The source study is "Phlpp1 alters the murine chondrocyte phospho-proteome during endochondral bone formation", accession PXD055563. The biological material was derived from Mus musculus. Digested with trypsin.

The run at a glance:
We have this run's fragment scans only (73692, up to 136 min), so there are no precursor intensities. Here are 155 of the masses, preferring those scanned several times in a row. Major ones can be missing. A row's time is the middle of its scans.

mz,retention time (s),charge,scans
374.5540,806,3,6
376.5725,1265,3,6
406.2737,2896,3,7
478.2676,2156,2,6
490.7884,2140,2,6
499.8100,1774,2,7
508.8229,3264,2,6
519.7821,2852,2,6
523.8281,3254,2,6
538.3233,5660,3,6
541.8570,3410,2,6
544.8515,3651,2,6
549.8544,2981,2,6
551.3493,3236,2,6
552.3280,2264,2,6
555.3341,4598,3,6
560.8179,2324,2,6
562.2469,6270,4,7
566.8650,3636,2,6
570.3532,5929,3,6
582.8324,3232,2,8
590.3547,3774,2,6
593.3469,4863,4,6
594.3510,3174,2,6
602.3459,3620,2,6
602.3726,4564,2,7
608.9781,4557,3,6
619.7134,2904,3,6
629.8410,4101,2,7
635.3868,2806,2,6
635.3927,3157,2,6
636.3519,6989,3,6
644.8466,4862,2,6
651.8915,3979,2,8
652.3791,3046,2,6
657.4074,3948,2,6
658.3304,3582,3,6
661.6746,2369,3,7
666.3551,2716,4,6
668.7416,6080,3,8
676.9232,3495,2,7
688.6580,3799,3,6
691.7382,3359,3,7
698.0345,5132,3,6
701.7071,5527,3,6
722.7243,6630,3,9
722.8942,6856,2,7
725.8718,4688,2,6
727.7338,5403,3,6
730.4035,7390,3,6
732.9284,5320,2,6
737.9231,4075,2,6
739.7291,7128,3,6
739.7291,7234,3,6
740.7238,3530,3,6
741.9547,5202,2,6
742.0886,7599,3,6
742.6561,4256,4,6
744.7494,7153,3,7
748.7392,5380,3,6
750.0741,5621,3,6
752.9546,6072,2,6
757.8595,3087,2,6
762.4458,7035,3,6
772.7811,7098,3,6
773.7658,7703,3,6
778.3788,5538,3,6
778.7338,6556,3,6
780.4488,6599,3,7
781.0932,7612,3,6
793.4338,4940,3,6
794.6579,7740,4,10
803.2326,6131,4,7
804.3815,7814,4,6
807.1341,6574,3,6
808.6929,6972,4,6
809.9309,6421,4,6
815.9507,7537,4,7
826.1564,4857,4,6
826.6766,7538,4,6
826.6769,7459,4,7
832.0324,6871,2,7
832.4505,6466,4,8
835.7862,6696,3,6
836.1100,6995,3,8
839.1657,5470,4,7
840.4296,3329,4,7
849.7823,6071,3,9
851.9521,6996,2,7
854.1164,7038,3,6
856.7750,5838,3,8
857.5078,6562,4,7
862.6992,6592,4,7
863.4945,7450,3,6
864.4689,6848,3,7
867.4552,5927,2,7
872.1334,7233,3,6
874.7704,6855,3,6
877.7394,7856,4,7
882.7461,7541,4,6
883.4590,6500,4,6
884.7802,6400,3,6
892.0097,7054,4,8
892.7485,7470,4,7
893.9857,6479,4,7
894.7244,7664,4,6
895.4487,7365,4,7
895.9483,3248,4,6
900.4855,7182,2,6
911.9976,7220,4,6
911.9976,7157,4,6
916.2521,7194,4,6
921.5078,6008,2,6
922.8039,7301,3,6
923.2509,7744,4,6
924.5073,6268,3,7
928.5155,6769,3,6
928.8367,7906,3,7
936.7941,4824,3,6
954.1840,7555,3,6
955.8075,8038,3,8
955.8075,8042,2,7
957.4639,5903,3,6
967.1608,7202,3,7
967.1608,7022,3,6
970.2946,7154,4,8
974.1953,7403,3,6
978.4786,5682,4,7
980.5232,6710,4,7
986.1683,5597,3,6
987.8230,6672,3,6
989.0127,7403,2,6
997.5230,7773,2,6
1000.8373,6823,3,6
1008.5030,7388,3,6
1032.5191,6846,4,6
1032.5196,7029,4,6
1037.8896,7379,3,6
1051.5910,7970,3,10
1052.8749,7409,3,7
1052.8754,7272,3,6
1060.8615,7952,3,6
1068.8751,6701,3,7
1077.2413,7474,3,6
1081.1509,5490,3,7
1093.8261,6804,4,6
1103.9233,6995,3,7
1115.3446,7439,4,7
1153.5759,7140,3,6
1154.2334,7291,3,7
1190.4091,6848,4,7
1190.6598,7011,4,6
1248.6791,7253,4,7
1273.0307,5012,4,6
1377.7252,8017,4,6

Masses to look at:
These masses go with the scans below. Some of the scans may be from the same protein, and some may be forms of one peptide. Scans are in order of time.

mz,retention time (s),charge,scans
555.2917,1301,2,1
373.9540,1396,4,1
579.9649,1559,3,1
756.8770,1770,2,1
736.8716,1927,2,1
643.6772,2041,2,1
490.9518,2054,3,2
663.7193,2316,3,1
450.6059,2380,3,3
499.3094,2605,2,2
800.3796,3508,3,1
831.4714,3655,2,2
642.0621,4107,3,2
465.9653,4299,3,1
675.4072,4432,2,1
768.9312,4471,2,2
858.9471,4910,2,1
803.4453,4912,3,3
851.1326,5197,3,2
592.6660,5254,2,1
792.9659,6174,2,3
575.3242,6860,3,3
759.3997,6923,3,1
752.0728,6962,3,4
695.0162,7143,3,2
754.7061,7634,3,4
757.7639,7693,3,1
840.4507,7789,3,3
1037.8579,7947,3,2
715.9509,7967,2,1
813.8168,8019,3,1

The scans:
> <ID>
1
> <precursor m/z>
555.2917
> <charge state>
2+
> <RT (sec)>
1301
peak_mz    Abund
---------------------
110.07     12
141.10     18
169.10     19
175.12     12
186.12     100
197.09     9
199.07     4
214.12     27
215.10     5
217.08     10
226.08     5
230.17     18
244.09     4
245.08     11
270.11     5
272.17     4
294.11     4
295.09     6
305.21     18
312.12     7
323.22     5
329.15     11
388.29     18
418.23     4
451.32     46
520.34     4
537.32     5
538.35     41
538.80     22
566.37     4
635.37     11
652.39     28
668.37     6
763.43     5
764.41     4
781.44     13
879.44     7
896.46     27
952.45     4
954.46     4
Best candidate: NVDENSK[+304.2071] 0.99
From: Biorientation of chromosomes in cell division protein 1-like 1 (Bod1l, E9Q6J5)
Peaks accounted for: 186.12 = a2, 451.32 = y1, 538.35 = y2, 652.39 = y3, 896.46 = y5, 214.12 = b2, 305.21 = tag ion, 781.44 = y4, 245.08 = internal-DE, 329.15 = b3, 635.37 = y3-NH3, 217.08 = internal-DE-CO, 197.09 = b2-NH3, 312.12 = b3-NH3, 879.44 = y5-NH3, 763.43 = y4-H2O, 215.10 = internal-VD, 226.08 = internal-EN-H2O, 520.34 = y2-H2O, 764.41 = y4-NH3, 244.09 = internal-EN

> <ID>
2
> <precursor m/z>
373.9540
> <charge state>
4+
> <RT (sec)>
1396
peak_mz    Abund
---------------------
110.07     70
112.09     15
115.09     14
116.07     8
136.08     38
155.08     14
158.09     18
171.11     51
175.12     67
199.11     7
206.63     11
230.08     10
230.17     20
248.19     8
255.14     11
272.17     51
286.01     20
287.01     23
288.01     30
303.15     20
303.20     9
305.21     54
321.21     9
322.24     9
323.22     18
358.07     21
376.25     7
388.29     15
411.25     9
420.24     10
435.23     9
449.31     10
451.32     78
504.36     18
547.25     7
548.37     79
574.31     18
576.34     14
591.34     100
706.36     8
Best candidate: [+304.2071]-RDPNN[+0.9840]YRPR 0.98
From: ATP-binding cassette sub-family E member 1 (Abce1, P61222)
Peaks accounted for: 591.34 = y4, 175.12 = y1, 305.21 = tag ion, 272.17 = y2, 136.08 = immonium Y, 574.31 = y4-NH3, 158.09 = y1-NH3, 112.09 = immonium R-NH3, 576.34 = b2, 255.14 = y2-NH3, 411.25 = y3-NH3, 706.36 = y5

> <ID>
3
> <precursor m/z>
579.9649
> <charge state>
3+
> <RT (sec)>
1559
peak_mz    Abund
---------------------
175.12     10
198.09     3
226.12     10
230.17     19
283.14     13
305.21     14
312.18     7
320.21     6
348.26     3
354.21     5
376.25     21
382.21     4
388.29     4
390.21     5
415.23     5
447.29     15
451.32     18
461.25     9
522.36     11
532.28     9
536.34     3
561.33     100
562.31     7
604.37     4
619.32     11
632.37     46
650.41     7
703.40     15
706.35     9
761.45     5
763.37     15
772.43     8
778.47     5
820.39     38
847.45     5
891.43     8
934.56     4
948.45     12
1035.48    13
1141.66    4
Best candidate: [+304.2071]-AANAASGAGGSSAAAGSR 0.99
From: Protein CDV3 (Cdv3, Q4VAA2)
Peaks accounted for: 561.33 = b3, 632.37 = b4, 820.39 = y10, 376.25 = b1, 763.37 = y9, 447.29 = b2, 703.40 = b5, 305.21 = tag ion, 1035.48 = y13, 948.45 = y12, 619.32 = y7, 175.12 = y1, 532.28 = y6, 706.35 = y8, 461.25 = y5, 772.43 = b6-H2O, 891.43 = y11, 390.21 = y4, 847.45 = b7, 604.37 = a4, 348.26 = a1

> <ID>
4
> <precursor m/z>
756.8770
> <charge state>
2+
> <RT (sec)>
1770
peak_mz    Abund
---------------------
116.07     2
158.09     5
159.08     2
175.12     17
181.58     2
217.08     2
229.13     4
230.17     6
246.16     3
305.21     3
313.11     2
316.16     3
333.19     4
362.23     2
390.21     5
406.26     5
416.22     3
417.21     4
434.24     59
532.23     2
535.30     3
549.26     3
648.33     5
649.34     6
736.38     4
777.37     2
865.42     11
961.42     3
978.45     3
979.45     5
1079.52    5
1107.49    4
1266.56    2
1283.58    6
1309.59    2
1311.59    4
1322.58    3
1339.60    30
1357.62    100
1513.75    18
Best candidate: [+304.2071]-TENSEVDTSAR 0.99
From: Biorientation of chromosomes in cell division protein 1-like 1 (Bod1l, E9Q6J5)
Peaks accounted for: 434.24 = y4, 175.12 = y1, 865.42 = b5, 649.34 = b3, 406.26 = b1, 158.09 = y1-NH3, 1079.52 = b7, 648.33 = y6, 736.38 = b4, 1107.49 = y10, 229.13 = y2-NH3, 417.21 = y4-NH3, 333.19 = y3, 416.22 = y4-H2O, 961.42 = y9-NH3, 305.21 = tag ion, 316.16 = y3-NH3, 535.30 = b2, 246.16 = y2, 978.45 = y9, 549.26 = y5, 217.08 = internal-SE, 777.37 = y7, 532.23 = y5-NH3, 159.08 = internal-SA

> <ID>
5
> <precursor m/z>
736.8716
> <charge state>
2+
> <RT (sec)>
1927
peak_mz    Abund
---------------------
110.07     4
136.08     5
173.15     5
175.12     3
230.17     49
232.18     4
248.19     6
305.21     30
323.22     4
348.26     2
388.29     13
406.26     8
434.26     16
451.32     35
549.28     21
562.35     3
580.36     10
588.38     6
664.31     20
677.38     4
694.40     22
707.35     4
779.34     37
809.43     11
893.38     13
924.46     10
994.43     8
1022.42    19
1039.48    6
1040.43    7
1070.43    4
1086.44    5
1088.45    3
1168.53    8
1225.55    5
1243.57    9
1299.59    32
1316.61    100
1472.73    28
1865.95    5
Best candidate: [+304.2071]-EDDDNEK[+304.2071] 0.99
From: Protein CDV3 (Cdv3, Q4VAA2)
Peaks accounted for: 779.34 = b4, 451.32 = y1, 305.21 = tag ion, 1472.73 = precursor, 694.40 = y3, 549.28 = b2, 664.31 = b3, 1022.42 = b6, 434.26 = b1, 893.38 = b5, 809.43 = y4, 580.36 = y2, 924.46 = y5, 994.43 = a6, 406.26 = a1, 1039.48 = y6, 677.38 = y3-NH3, 562.35 = y2-H2O

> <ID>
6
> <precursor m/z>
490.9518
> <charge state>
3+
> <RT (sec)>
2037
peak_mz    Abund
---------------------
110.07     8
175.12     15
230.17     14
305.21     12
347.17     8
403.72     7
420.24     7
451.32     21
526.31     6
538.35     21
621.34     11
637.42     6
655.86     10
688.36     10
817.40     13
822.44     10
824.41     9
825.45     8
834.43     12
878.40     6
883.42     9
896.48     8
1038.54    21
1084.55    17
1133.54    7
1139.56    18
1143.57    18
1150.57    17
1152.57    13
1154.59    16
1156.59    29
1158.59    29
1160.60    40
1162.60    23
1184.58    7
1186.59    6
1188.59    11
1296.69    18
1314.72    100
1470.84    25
Best candidate: [+304.2071]-DREEVSK[+304.2071] 0.90
From: Protein CDV3 (Cdv3, Q4VAA2)
Peaks accounted for: 1470.84 = precursor, 538.35 = y2, 451.32 = y1, 817.40 = b4-NH3, 834.43 = b4, 305.21 = tag ion, 688.36 = b3-NH3, 420.24 = b1, 637.42 = y3, 526.31 = y6++

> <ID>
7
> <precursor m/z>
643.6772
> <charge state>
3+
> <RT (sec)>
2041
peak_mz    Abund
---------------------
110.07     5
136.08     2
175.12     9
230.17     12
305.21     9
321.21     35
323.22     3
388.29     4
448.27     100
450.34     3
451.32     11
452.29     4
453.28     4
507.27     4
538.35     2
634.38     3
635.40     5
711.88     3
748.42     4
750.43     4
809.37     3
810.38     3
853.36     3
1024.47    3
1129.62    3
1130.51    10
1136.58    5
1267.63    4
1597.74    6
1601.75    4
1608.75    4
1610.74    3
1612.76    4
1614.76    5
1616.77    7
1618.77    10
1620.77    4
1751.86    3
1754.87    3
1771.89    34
Best candidate: [+304.2071]-SDESSVDRNPSK[+304.2071] 0.90
From: Centromere protein C (Cenpc, P49452)
Peaks accounted for: 451.32 = y1, 305.21 = tag ion, 635.40 = y3, 453.28 = y5++, 507.27 = b2, 1024.47 = b7, 810.38 = b5, 711.88 = y10++, 538.35 = y2

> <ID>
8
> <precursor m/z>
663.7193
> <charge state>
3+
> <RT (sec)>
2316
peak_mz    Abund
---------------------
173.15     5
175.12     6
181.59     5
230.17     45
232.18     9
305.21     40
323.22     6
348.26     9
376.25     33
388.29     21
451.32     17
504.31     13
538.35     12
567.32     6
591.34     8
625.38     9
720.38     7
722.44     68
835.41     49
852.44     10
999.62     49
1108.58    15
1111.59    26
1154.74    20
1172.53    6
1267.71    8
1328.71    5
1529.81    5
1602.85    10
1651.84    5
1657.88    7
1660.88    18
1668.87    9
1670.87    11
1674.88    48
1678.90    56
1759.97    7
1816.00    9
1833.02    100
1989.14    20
Best candidate: [+304.2071]-AQSEDK[+304.2071]PSSK[+304.2071] 0.99
From: Biorientation of chromosomes in cell division protein 1-like 1 (Bod1l, E9Q6J5)
Peaks accounted for: 722.44 = y4, 835.41 = b5, 305.21 = tag ion, 376.25 = b1, 1989.14 = precursor, 1154.74 = y5, 451.32 = y1, 504.31 = b2, 538.35 = y2, 348.26 = a1, 625.38 = y3, 591.34 = b3, 1267.71 = b6, 720.38 = b4

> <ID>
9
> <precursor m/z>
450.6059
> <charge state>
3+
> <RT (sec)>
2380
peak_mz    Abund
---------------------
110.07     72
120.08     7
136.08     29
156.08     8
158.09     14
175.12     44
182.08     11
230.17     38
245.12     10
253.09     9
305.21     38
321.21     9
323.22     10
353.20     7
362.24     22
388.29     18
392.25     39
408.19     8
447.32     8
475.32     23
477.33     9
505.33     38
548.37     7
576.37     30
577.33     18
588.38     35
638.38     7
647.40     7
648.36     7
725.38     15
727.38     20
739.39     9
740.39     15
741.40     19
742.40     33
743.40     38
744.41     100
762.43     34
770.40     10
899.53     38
Best candidate: [+304.2071]-SIAADHK[+304.2071] 0.99
From: Nucleoporin SEH1 (Seh1l, Q8R2U0)
Peaks accounted for: 110.07 = immonium H, 392.25 = b1, 305.21 = tag ion, 505.33 = b2, 588.38 = y2, 762.43 = b5, 576.37 = b3, 477.33 = a2, 253.09 = internal-DH, 548.37 = a3, 647.40 = b4

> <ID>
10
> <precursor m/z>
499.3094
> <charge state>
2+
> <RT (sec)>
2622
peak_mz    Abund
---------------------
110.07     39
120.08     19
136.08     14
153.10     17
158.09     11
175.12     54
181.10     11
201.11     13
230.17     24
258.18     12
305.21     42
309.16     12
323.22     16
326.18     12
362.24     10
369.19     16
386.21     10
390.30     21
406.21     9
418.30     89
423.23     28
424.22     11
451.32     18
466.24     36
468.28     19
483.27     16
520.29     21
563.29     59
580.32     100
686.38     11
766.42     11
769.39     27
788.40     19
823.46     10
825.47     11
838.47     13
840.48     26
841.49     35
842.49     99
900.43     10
Best candidate: [+304.2071]-IPPPGGR 0.75
From: Uncharacterized protein (Q8BFS0), if the peptide is right
Peaks accounted for: 580.32 = y6, 418.30 = b1, 563.29 = y6-NH3, 175.12 = y1, 305.21 = tag ion, 466.24 = y5-NH3, 390.30 = a1, 483.27 = y5, 369.19 = y4-NH3, 309.16 = internal-PPGG, 158.09 = y1-NH3, 386.21 = y4, 406.21 = internal-PPPGG

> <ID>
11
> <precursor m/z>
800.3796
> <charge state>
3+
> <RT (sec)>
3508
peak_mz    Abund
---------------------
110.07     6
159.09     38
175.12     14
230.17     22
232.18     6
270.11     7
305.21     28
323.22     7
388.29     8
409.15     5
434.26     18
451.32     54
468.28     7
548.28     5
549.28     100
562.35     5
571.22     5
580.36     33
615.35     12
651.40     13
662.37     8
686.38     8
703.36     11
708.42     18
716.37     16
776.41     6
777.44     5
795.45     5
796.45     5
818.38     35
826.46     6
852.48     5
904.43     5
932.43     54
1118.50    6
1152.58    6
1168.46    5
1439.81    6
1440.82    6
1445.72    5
Best candidate: [+304.2071]-EDPGDNWEEGGGGSGAEK[+304.2071] 0.99
From: Protein CDV3 (Cdv3, Q4VAA2)
Peaks accounted for: 549.28 = b2, 932.43 = b6, 451.32 = y1, 159.09 = immonium W, 818.38 = b5, 580.36 = y2, 305.21 = tag ion, 708.42 = y4, 434.26 = b1, 651.40 = y3, 703.36 = b4, 270.11 = internal-DPG, 1152.58 = y10, 1118.50 = b7, 852.48 = y6, 562.35 = y2-H2O, 904.43 = a6, 795.45 = y5, 777.44 = y5-H2O

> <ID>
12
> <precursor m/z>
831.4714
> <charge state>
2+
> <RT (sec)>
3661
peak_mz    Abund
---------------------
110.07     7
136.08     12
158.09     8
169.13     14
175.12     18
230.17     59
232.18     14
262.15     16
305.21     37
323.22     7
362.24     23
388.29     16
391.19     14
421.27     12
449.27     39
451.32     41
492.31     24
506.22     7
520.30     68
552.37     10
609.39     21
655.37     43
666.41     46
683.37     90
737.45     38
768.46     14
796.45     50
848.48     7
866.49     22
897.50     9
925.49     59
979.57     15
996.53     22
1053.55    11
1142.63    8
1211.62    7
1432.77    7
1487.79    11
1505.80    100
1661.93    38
Best candidate: [+304.2071]-GSAYLEAGGTK[+304.2071] 0.99
From: Exosome complex component MTR3 (Exosc6, Q8BTW3)
Peaks accounted for: 683.37 = b4, 520.30 = b3, 925.49 = b6, 796.45 = b5, 666.41 = y4, 655.37 = a4, 451.32 = y1, 449.27 = b2, 737.45 = y5, 1661.93 = precursor, 305.21 = tag ion, 492.31 = a3, 362.24 = b1, 996.53 = b7, 866.49 = y6, 609.39 = y3, 979.57 = y7, 768.46 = a5, 421.27 = a2, 136.08 = immonium Y, 1053.55 = b8, 552.37 = y2, 897.50 = a6, 1142.63 = y8, 1211.62 = b10, 848.48 = y6-H2O

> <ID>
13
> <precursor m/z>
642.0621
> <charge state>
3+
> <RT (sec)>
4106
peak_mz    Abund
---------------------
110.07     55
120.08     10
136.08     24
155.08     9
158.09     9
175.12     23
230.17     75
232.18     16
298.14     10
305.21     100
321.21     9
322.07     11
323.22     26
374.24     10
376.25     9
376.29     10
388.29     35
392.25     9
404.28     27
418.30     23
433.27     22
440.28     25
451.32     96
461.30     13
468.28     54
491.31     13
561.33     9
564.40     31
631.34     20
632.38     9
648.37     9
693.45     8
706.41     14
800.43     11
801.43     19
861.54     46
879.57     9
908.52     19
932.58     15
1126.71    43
Best candidate: [+304.2071]-YYK[+304.2071]PAEIK[+304.2071] 0.99
From: Phosphorylase b kinase regulatory subunit beta (Phkb, Q7TSH2)
Peaks accounted for: 305.21 = tag ion, 451.32 = y1, 468.28 = b1, 861.54 = y5, 564.40 = y2, 440.28 = a1, 136.08 = immonium Y, 631.34 = b2, 298.14 = internal-PAE, 374.24 = y4-NH3++, 693.45 = y3

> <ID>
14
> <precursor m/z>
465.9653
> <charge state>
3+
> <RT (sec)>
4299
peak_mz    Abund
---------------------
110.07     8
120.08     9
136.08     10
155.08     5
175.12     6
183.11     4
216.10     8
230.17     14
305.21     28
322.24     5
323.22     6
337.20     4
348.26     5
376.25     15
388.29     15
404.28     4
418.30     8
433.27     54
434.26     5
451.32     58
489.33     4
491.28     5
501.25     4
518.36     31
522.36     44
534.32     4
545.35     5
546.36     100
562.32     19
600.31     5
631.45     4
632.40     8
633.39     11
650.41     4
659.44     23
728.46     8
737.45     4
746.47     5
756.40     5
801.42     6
Best candidate: [+304.2071]-AGLLSQAK[+304.2071] 0.99
From: Exosome complex component MTR3 (Exosc6, Q8BTW3)
Peaks accounted for: 546.36 = b3, 451.32 = y1, 433.27 = b2, 522.36 = y2, 518.36 = a3, 305.21 = tag ion, 659.44 = b4, 376.25 = b1, 633.39 = y3-NH3, 728.46 = b5-H2O, 216.10 = internal-SQ, 632.40 = y3-H2O, 348.26 = a1, 746.47 = b5, 631.45 = a4, 737.45 = y4, 650.41 = y3

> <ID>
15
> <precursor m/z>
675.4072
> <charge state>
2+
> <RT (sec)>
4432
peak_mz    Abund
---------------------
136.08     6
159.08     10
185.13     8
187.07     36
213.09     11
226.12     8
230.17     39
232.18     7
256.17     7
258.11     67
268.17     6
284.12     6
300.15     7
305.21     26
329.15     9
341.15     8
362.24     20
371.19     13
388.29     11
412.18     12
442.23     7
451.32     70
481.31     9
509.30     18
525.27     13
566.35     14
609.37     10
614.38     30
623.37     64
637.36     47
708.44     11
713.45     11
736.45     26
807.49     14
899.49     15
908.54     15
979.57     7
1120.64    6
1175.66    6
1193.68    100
Best candidate: [+304.2071]-GAVYGFK[+304.2071] 0.45; or [+304.2071]-HAISADK[+304.2071] 0.15
More than one peptide fits the precursor and some of the fragments.
From: Formin-like protein 2 (Fmnl2, A2APV2) (or a close relative), if the peptide is right
Fragments explained for the leading candidate: 451.32 = y1, 305.21 = tag ion, 362.24 = b1, 899.49 = b6, 136.08 = immonium Y

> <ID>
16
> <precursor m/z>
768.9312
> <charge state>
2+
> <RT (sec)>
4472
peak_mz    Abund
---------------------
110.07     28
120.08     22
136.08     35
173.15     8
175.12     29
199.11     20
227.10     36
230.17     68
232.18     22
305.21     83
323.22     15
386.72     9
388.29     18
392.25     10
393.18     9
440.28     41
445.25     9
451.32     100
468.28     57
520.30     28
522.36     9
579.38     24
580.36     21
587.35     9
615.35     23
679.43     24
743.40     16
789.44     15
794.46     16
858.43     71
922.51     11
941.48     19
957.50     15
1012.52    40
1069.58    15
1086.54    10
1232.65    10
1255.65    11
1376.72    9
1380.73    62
Best candidate: [+304.2071]-YFQDVEK[+304.2071] 0.99
From: Trafficking protein particle complex subunit 12 (Trappc12, Q8K2L8)
Peaks accounted for: 451.32 = y1, 305.21 = tag ion, 858.43 = b4, 468.28 = b1, 440.28 = a1, 136.08 = immonium Y, 679.43 = y3, 615.35 = b2, 120.08 = immonium F, 580.36 = y2, 743.40 = b3, 794.46 = y4, 957.50 = b5, 1069.58 = y6, 922.51 = y5, 1086.54 = b6, 587.35 = a2

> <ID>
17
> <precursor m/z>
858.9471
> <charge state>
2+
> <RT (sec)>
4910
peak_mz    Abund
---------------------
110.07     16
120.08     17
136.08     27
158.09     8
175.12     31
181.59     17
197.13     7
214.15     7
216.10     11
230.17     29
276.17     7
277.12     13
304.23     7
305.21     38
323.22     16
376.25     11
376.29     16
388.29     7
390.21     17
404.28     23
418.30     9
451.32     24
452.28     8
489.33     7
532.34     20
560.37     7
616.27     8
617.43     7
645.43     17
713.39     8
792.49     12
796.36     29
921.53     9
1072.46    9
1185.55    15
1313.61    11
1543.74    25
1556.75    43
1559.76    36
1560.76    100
Best candidate: [+304.2071]-VQIFEYNENTR 0.99
From: Nucleoporin SEH1 (Seh1l, Q8R2U0)
Peaks accounted for: 305.21 = tag ion, 175.12 = y1, 796.36 = y6, 136.08 = immonium Y, 404.28 = b1, 532.34 = b2, 390.21 = y3, 120.08 = immonium F, 645.43 = b3, 376.29 = a1, 1185.55 = y9, 792.49 = b4, 1313.61 = y10, 1072.46 = y8, 921.53 = b5, 616.27 = y5-NH3, 158.09 = y1-NH3, 276.17 = y2, 617.43 = a3

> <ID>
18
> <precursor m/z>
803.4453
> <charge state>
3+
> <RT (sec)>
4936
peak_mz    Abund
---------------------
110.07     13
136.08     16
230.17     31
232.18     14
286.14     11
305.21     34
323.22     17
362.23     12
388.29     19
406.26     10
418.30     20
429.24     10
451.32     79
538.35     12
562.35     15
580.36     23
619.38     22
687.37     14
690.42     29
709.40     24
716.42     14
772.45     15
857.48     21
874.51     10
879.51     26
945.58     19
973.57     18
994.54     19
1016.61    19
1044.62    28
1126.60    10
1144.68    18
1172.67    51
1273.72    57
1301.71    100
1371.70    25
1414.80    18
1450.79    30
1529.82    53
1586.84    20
Best candidate: [+304.2071]-RENLGVAQEIDGLEEK[+304.2071] 0.99
From: Coiled-coil domain-containing protein 167 (Ccdc167, Q9D162)
Peaks accounted for: 1301.71 = b9, 451.32 = y1, 1273.72 = a9, 1529.82 = b11, 1172.67 = b8, 305.21 = tag ion, 1044.62 = b7, 879.51 = y5, 709.40 = y3, 580.36 = y2, 857.48 = b5-NH3, 1586.84 = b12, 1016.61 = a7, 945.58 = a6, 994.54 = y6, 1414.80 = b10, 973.57 = b6, 1144.68 = a8, 562.35 = y2-H2O, 687.37 = b3-NH3, 286.14 = internal-IDG, 429.24 = b5-NH3++, 874.51 = b5

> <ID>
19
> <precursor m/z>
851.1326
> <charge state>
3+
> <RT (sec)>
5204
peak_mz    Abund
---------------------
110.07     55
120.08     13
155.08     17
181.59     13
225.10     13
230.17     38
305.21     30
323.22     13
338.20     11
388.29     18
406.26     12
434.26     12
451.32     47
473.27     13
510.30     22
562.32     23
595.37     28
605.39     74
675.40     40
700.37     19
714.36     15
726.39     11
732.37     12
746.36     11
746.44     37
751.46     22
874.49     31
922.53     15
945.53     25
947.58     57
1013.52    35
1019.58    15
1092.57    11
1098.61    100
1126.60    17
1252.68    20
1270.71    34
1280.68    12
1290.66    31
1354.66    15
Best candidate: [+304.2071]-EQLAQAM[+15.9949]FDHIPVGVGSK[+304.2071] 0.99
From: RNA-splicing ligase RtcB homolog (Rtcb, Q99LF4)
Peaks accounted for: 947.58 = y7, 110.07 = immonium H, 451.32 = y1, 675.40 = b3, 746.44 = b4, 874.49 = b5, 1290.66 = b9-CH4SO, 305.21 = tag ion, 595.37 = y3, 945.53 = b6, 562.32 = b2, 751.46 = y5, 1354.66 = b9, 120.08 = immonium F, 434.26 = b1, 406.26 = a1, 1092.57 = b7, 746.36 = b10++

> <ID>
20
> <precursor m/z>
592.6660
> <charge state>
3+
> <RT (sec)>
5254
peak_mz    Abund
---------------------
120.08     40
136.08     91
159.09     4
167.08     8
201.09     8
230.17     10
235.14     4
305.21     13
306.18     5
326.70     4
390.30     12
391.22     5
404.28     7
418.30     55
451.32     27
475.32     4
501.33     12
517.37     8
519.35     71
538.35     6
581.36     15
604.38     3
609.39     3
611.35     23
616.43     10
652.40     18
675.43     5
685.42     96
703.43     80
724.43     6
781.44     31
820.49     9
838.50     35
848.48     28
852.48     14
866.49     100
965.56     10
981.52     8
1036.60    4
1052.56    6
Best candidate: [+304.2071]-LYAEAEALC[+57.0215]K[+304.2071] 0.99
From: BRO1 domain-containing protein BROX (Brox, Q8K2Q7)
Peaks accounted for: 136.08 = immonium Y, 418.30 = b1, 781.44 = b4, 451.32 = y1, 611.35 = y2, 652.40 = b3, 581.36 = b2, 852.48 = b5, 305.21 = tag ion, 390.30 = a1, 981.52 = b6, 724.43 = y3, 1052.56 = b7, 306.18 = y2++

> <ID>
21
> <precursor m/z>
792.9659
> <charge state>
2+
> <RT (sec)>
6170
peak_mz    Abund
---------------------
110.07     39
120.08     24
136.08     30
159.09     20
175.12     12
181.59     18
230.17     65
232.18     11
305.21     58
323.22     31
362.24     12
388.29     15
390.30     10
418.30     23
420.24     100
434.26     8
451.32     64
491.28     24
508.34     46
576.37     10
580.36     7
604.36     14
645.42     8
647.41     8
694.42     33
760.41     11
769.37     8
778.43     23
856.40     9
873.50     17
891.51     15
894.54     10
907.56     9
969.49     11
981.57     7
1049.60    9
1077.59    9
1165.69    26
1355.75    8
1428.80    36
Best candidate: [+304.2071]-N[+0.9840]ALSSLWGK[+304.2071] 0.99
From: Eukaryotic translation initiation factor 3 subunit E (Eif3e, P60229)
Peaks accounted for: 420.24 = b1, 451.32 = y1, 305.21 = tag ion, 508.34 = y2, 694.42 = y3, 1165.69 = y8, 491.28 = b2, 778.43 = b5, 159.09 = immonium W, 873.50 = b6-H2O, 891.51 = b6, 604.36 = b3, 760.41 = b5-H2O, 576.37 = a3, 894.54 = y5, 1077.59 = b7, 1049.60 = a7, 981.57 = y6

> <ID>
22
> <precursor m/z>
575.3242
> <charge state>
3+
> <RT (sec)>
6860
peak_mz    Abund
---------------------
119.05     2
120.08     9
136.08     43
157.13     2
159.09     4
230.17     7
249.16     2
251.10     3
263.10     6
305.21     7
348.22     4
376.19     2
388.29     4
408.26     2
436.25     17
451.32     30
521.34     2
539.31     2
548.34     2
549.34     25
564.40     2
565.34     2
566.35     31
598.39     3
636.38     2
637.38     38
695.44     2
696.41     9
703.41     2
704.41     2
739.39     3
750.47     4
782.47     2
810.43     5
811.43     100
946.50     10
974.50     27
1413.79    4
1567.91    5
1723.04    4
Best candidate: [+304.2071]-MLFDYLADK[+304.2071] 0.99
From: Eukaryotic translation initiation factor 3 subunit E (Eif3e, P60229)
Peaks accounted for: 811.43 = b4, 136.08 = immonium Y, 637.38 = y3, 566.35 = y2, 451.32 = y1, 974.50 = b5, 549.34 = b2, 436.25 = b1, 946.50 = a5, 696.41 = b3, 120.08 = immonium F, 305.21 = tag ion, 263.10 = internal-FD, 750.47 = y4, 408.26 = a1, 548.34 = y2-H2O, 376.19 = internal-LFD, 521.34 = a2

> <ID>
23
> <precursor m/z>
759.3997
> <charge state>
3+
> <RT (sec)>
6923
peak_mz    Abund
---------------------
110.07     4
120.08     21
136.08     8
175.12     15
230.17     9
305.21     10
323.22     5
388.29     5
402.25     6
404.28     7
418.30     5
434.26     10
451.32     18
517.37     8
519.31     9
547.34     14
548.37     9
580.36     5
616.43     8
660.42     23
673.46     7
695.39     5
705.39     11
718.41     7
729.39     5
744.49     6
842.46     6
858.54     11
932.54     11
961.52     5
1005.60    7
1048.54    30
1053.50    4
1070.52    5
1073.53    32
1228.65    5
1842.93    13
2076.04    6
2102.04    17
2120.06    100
Best candidate: [+304.2071]-EGINIFLDGYVPTENLR with a sodium ion in place of a proton (+21.982 Da) (unlocalised) 0.40
From: ATP-binding cassette sub-family E member 1 (Abce1, P61222), if the peptide is right
Peaks accounted for: 1048.54 = y9, 120.08 = immonium F, 175.12 = y1, 1842.93 = y16, 434.26 = b1, 305.21 = tag ion, 136.08 = immonium Y, 718.41 = b4, 402.25 = y3, 1228.65 = b8, 729.39 = y6

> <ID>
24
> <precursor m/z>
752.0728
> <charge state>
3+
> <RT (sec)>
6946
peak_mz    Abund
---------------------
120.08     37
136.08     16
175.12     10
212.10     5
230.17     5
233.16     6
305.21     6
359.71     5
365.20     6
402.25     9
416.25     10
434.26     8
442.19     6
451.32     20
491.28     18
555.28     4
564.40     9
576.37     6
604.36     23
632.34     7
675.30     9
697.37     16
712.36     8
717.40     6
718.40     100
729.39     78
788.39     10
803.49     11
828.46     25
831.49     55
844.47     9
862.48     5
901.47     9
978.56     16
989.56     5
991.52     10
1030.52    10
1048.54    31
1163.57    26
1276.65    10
Best candidate: [+304.2071]-EGINIFLDGYVPTENLR 0.99
From: ATP-binding cassette sub-family E member 1 (Abce1, P61222)
Peaks accounted for: 718.40 = b4, 729.39 = y6, 831.49 = b5, 120.08 = immonium F, 1048.54 = y9, 1163.57 = y10, 828.46 = y7, 604.36 = b3, 491.28 = b2, 978.56 = b6, 136.08 = immonium Y, 803.49 = a5, 1276.65 = y11, 175.12 = y1, 991.52 = y8, 402.25 = y3, 434.26 = b1, 712.36 = y12++, 632.34 = y5, 305.21 = tag ion, 442.19 = internal-PTEN, 365.20 = y6++, 576.37 = a3, 555.28 = internal-PTENL

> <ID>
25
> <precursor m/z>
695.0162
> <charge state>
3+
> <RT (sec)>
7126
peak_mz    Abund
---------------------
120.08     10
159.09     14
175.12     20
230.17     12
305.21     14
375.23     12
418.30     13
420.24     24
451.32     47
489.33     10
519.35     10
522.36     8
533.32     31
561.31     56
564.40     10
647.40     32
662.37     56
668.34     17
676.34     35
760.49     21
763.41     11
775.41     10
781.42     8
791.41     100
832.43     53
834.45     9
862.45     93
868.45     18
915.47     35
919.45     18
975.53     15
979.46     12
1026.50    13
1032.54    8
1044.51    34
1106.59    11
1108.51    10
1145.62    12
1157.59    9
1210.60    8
Best candidate: [+304.2071]-DLEEALEM[+15.9949]GVDWSLR 0.99
From: RNA-splicing ligase RtcB homolog (Rtcb, Q99LF4)
Peaks accounted for: 791.41 = b4, 862.45 = b5, 662.37 = b3, 561.31 = y4, 832.43 = y7, 915.47 = y8-CH4SO, 676.34 = y5, 1044.51 = y9-CH4SO, 533.32 = b2, 420.24 = b1, 175.12 = y1, 975.53 = b6, 159.09 = immonium W, 305.21 = tag ion, 979.46 = y8, 375.23 = y3, 763.41 = a4, 775.41 = y6, 1108.51 = y9, 1157.59 = y10-CH4SO, 834.45 = a5
Apparently also in the isolation window: [+304.2071]-TLQLLNDLSIGYSSVR (3+, m/z 695.06): 519.35 = b2, 647.40 = b3, 668.34 = y6, 760.49 = b4, 781.42 = y7, 868.45 = y8, 1210.60 = y11

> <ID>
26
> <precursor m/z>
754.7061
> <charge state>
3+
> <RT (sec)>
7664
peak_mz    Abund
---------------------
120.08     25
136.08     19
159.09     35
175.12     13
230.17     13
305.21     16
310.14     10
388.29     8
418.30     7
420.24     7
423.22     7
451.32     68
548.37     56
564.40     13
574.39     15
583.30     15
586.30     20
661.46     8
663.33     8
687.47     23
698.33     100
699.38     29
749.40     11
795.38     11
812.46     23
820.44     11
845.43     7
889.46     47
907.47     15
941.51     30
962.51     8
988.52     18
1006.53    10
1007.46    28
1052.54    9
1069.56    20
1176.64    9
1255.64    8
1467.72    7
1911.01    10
Best candidate: [+304.2071]-YDDPPDWQEILTYFR 0.99
From: ATP-binding cassette sub-family E member 1 (Abce1, P61222)
Peaks accounted for: 698.33 = b3, 159.09 = immonium W, 941.51 = y7, 699.38 = y5, 1007.46 = b6, 120.08 = immonium F, 812.46 = y6, 586.30 = y4, 1069.56 = y8, 136.08 = immonium Y, 305.21 = tag ion, 583.30 = b2, 175.12 = y1, 795.38 = b4, 310.14 = internal-DPP, 1052.54 = y8-NH3, 1255.64 = y9, 1467.72 = y11

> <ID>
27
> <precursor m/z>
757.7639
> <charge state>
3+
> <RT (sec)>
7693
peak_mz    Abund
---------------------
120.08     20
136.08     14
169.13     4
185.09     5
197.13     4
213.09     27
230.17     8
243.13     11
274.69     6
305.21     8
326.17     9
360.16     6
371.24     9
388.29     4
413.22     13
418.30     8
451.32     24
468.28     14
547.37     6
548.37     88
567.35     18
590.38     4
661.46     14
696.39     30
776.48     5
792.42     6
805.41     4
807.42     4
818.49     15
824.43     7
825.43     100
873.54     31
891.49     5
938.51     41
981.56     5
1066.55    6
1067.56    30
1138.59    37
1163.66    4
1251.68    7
Best candidate: [+304.2071]-YVEELEALFPDLPK[+304.2071] 0.99
From: Exopolyphosphatase PRUNE1 (Prune1, Q8BIW1)
Peaks accounted for: 825.43 = b4, 548.37 = y2, 938.51 = b5, 1138.59 = b7, 873.54 = y5, 1067.56 = b6, 696.39 = b3, 213.09 = internal-PD, 451.32 = y1, 120.08 = immonium F, 567.35 = b2, 136.08 = immonium Y, 661.46 = y3, 468.28 = b1, 243.13 = internal-EL, 326.17 = internal-PDL, 305.21 = tag ion, 1251.68 = b8, 274.69 = y2++, 360.16 = internal-FPD, 185.09 = internal-PD-CO, 776.48 = y4, 807.42 = b4-H2O

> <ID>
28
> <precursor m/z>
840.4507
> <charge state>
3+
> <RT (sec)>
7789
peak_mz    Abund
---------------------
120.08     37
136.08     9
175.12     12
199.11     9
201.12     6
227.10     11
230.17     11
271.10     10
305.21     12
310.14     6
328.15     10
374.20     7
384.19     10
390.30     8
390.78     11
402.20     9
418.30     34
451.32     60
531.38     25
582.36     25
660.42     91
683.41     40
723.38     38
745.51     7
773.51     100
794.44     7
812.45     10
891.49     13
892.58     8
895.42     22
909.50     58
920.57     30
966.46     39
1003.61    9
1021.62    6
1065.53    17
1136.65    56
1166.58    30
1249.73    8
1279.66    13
Best candidate: [+304.2071]-LLELFTDLSC[+57.0215]NPETMK[+304.2071] 0.99
From: BRO1 domain-containing protein BROX (Brox, Q8K2Q7)
Peaks accounted for: 773.51 = b4, 660.42 = b3, 451.32 = y1, 909.50 = y5, 1136.65 = b7, 683.41 = y3, 120.08 = immonium F, 418.30 = b1, 920.57 = b5, 531.38 = b2, 582.36 = y2, 891.49 = y5-H2O, 305.21 = tag ion, 227.10 = internal-PE, 328.15 = internal-PET, 812.45 = y4, 1003.61 = b6-H2O, 199.11 = internal-PE-CO, 1249.73 = b8, 390.30 = a1, 892.58 = a5, 794.44 = y4-H2O, 745.51 = a4, 201.12 = internal-LS, 310.14 = internal-PET-H2O, 1021.62 = b6

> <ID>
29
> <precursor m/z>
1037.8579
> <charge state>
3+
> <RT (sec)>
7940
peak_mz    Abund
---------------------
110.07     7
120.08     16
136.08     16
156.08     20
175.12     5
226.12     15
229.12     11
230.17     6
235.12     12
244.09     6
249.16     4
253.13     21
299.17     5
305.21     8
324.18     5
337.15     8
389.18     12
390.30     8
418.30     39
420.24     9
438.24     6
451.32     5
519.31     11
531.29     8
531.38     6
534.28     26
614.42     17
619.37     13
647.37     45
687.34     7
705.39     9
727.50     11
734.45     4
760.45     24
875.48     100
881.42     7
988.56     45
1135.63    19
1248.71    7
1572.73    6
Best candidate: [+304.2071]-DNIIDLFLYQPQYLNAIQTMC[+57.0215]PH 0.99
From: Eukaryotic translation initiation factor 3 subunit E (Eif3e, P60229)
Peaks accounted for: 875.48 = b5, 647.37 = b3, 988.56 = b6, 534.28 = b2, 760.45 = b4, 253.13 = y2, 156.08 = y1, 1135.63 = b7, 120.08 = immonium F, 136.08 = immonium Y, 226.12 = internal-QP, 619.37 = a3, 389.18 = internal-YQP, 235.12 = y2-H2O, 229.12 = internal-ID, 420.24 = b1, 305.21 = tag ion, 1248.71 = b8, 110.07 = immonium H, 687.34 = internal-PQYLNA, 1572.73 = y13, 299.17 = internal-LNA

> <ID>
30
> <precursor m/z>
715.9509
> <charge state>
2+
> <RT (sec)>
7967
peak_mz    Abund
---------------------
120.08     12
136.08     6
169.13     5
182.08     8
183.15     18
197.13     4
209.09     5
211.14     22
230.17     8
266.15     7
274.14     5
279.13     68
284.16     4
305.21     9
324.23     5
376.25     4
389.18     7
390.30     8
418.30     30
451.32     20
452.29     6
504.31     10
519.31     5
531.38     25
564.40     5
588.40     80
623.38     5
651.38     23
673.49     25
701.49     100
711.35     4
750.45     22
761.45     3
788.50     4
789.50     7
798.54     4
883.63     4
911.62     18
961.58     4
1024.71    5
Best candidate: [+304.2071]-LLGIPLLQPY 0.99
From: Tubulin-specific chaperone cofactor E-like protein (Tbcel, Q8C5W3)
Peaks accounted for: 701.49 = b4, 588.40 = b3, 279.13 = y2, 418.30 = b1, 673.49 = a4, 531.38 = b2, 211.14 = internal-IP, 911.62 = b6, 183.15 = internal-IP-CO, 305.21 = tag ion, 182.08 = y1, 390.30 = a1, 389.18 = y3-H2O, 136.08 = immonium Y, 452.29 = internal-PLLQ, 324.23 = internal-IPL, 1024.71 = b7, 883.63 = a6, 798.54 = b5

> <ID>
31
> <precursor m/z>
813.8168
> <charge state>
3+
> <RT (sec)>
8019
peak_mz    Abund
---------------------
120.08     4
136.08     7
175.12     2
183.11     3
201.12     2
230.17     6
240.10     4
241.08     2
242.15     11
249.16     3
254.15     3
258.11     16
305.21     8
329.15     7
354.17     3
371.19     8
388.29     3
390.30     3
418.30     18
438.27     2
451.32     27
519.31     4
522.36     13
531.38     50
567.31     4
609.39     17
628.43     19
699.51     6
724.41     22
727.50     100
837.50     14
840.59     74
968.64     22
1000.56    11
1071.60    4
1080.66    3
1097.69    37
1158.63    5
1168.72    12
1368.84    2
Best candidate: [+304.2071]-LLPVLQEALSAYLDSAK[+304.2071] 0.99
From: Exopolyphosphatase PRUNE1 (Prune1, Q8BIW1)
Peaks accounted for: 727.50 = b4, 840.59 = b5, 531.38 = b2, 1097.69 = b7, 451.32 = y1, 968.64 = b6, 724.41 = y4, 628.43 = b3, 418.30 = b1, 609.39 = y3, 258.11 = internal-QE, 837.50 = y5, 522.36 = y2, 1168.72 = b8, 242.15 = internal-LQ, 1000.56 = y6, 371.19 = internal-LQE, 305.21 = tag ion, 329.15 = internal-QEA, 136.08 = immonium Y, 699.51 = a4, 1158.63 = y8, 1071.60 = y7, 567.31 = internal-PVLQE, 240.10 = internal-QE-H2O, 183.11 = internal-LS-H2O, 390.30 = a1, 1080.66 = b7-NH3, 1368.84 = b10, 438.27 = internal-PVLQ, 201.12 = internal-LS

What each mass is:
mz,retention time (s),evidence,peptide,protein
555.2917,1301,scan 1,NVDENSK[+304.2071],Bod1l
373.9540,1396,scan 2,[+304.2071]-RDPNN[+0.9840]YRPR,Abce1
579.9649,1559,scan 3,[+304.2071]-AANAASGAGGSSAAAGSR,Cdv3
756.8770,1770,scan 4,[+304.2071]-TENSEVDTSAR,Bod1l
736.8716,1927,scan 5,[+304.2071]-EDDDNEK[+304.2071],Cdv3
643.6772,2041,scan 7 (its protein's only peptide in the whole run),[+304.2071]-SDESSVDRNPSK[+304.2071],Cenpc (rests on one peptide)
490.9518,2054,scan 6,[+304.2071]-DREEVSK[+304.2071],Cdv3
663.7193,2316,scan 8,[+304.2071]-AQSEDK[+304.2071]PSSK[+304.2071],Bod1l
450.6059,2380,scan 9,[+304.2071]-SIAADHK[+304.2071],Seh1l
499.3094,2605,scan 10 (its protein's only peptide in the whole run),[+304.2071]-IPPPGGR (uncertain),"Uncharacterized protein (Q8BFS0), if the peptide is right (rests on one peptide)"
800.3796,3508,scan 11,[+304.2071]-EDPGDNWEEGGGGSGAEK[+304.2071],Cdv3
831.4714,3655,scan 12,[+304.2071]-GSAYLEAGGTK[+304.2071],Exosc6
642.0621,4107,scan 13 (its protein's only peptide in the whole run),[+304.2071]-YYK[+304.2071]PAEIK[+304.2071],Phkb (rests on one peptide)
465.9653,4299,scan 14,[+304.2071]-AGLLSQAK[+304.2071],Exosc6
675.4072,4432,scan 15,[+304.2071]-GAVYGFK[+304.2071] (only a guess),"Fmnl2 (or a close relative), if the peptide is right"
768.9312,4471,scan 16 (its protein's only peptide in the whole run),[+304.2071]-YFQDVEK[+304.2071],Trappc12 (rests on one peptide)
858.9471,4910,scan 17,[+304.2071]-VQIFEYNENTR,Seh1l
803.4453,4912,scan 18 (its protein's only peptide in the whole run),[+304.2071]-RENLGVAQEIDGLEEK[+304.2071],Ccdc167 (rests on one peptide)
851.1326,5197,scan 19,[+304.2071]-EQLAQAM[+15.9949]FDHIPVGVGSK[+304.2071],Rtcb
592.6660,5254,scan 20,[+304.2071]-LYAEAEALC[+57.0215]K[+304.2071],Brox
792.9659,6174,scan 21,[+304.2071]-N[+0.9840]ALSSLWGK[+304.2071],Eif3e
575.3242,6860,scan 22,[+304.2071]-MLFDYLADK[+304.2071],Eif3e
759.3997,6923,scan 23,[+304.2071]-EGINIFLDGYVPTENLR + a sodium ion in place of a proton (+21.982 Da) (site open) (only a guess),"Abce1, if the peptide is right"
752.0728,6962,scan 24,[+304.2071]-EGINIFLDGYVPTENLR,Abce1
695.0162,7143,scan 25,[+304.2071]-DLEEALEM[+15.9949]GVDWSLR,Rtcb
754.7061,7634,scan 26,[+304.2071]-YDDPPDWQEILTYFR,Abce1
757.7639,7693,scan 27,[+304.2071]-YVEELEALFPDLPK[+304.2071],Prune1
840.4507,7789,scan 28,[+304.2071]-LLELFTDLSC[+57.0215]NPETMK[+304.2071],Brox
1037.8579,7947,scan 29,[+304.2071]-DNIIDLFLYQPQYLNAIQTMC[+57.0215]PH,Eif3e
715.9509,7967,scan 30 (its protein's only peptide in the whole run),[+304.2071]-LLGIPLLQPY,Tbcel (rests on one peptide)
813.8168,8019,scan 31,[+304.2071]-LLPVLQEALSAYLDSAK[+304.2071],Prune1

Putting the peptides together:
- Scans 1, 4 and 8: 3 peptides of Biorientation of chromosomes in cell division protein 1-like 1 (Bod1l, E9Q6J5). These scans cover residues 580-586, 729-738 and 1457-1467 of its 3032 residues.
- Scans 2, 24 and 26: 3 peptides of ATP-binding cassette sub-family E member 1 (Abce1, P61222). These scans cover residues 134-148, 307-323 and 568-576 of its 599 residues. Scan 23 may belong here too.
- Scans 3, 5, 6 and 11: 4 peptides of Protein CDV3 (Cdv3, Q4VAA2). These scans cover residues 28-45, 134-140, 142-159 and 249-255 of its 281 residues.
- Scans 9 and 17: 2 peptides of Nucleoporin SEH1 (Seh1l, Q8R2U0). These scans cover residues 6-12 and 197-207 of its 360 residues.
- Scans 12 and 14: 2 peptides of Exosome complex component MTR3 (Exosc6, Q8BTW3). These scans cover residues 43-61 of its 273 residues.
- Scans 19 and 25: 2 peptides of RNA-splicing ligase RtcB homolog (Rtcb, Q99LF4). These scans cover residues 141-158 and 167-181 of its 505 residues.
- Scans 20 and 28: 2 peptides of BRO1 domain-containing protein BROX (Brox, Q8K2Q7). These scans cover residues 43-58 and 280-289 of its 411 residues.
- Scans 21, 22 and 29: 3 peptides of Eukaryotic translation initiation factor 3 subunit E (Eif3e, P60229). These scans cover residues 112-120, 164-172 and 230-252 of its 445 residues.
- Scans 27 and 31: 2 peptides of Exopolyphosphatase PRUNE1 (Prune1, Q8BIW1). These scans cover residues 197-210 and 351-367 of its 454 residues.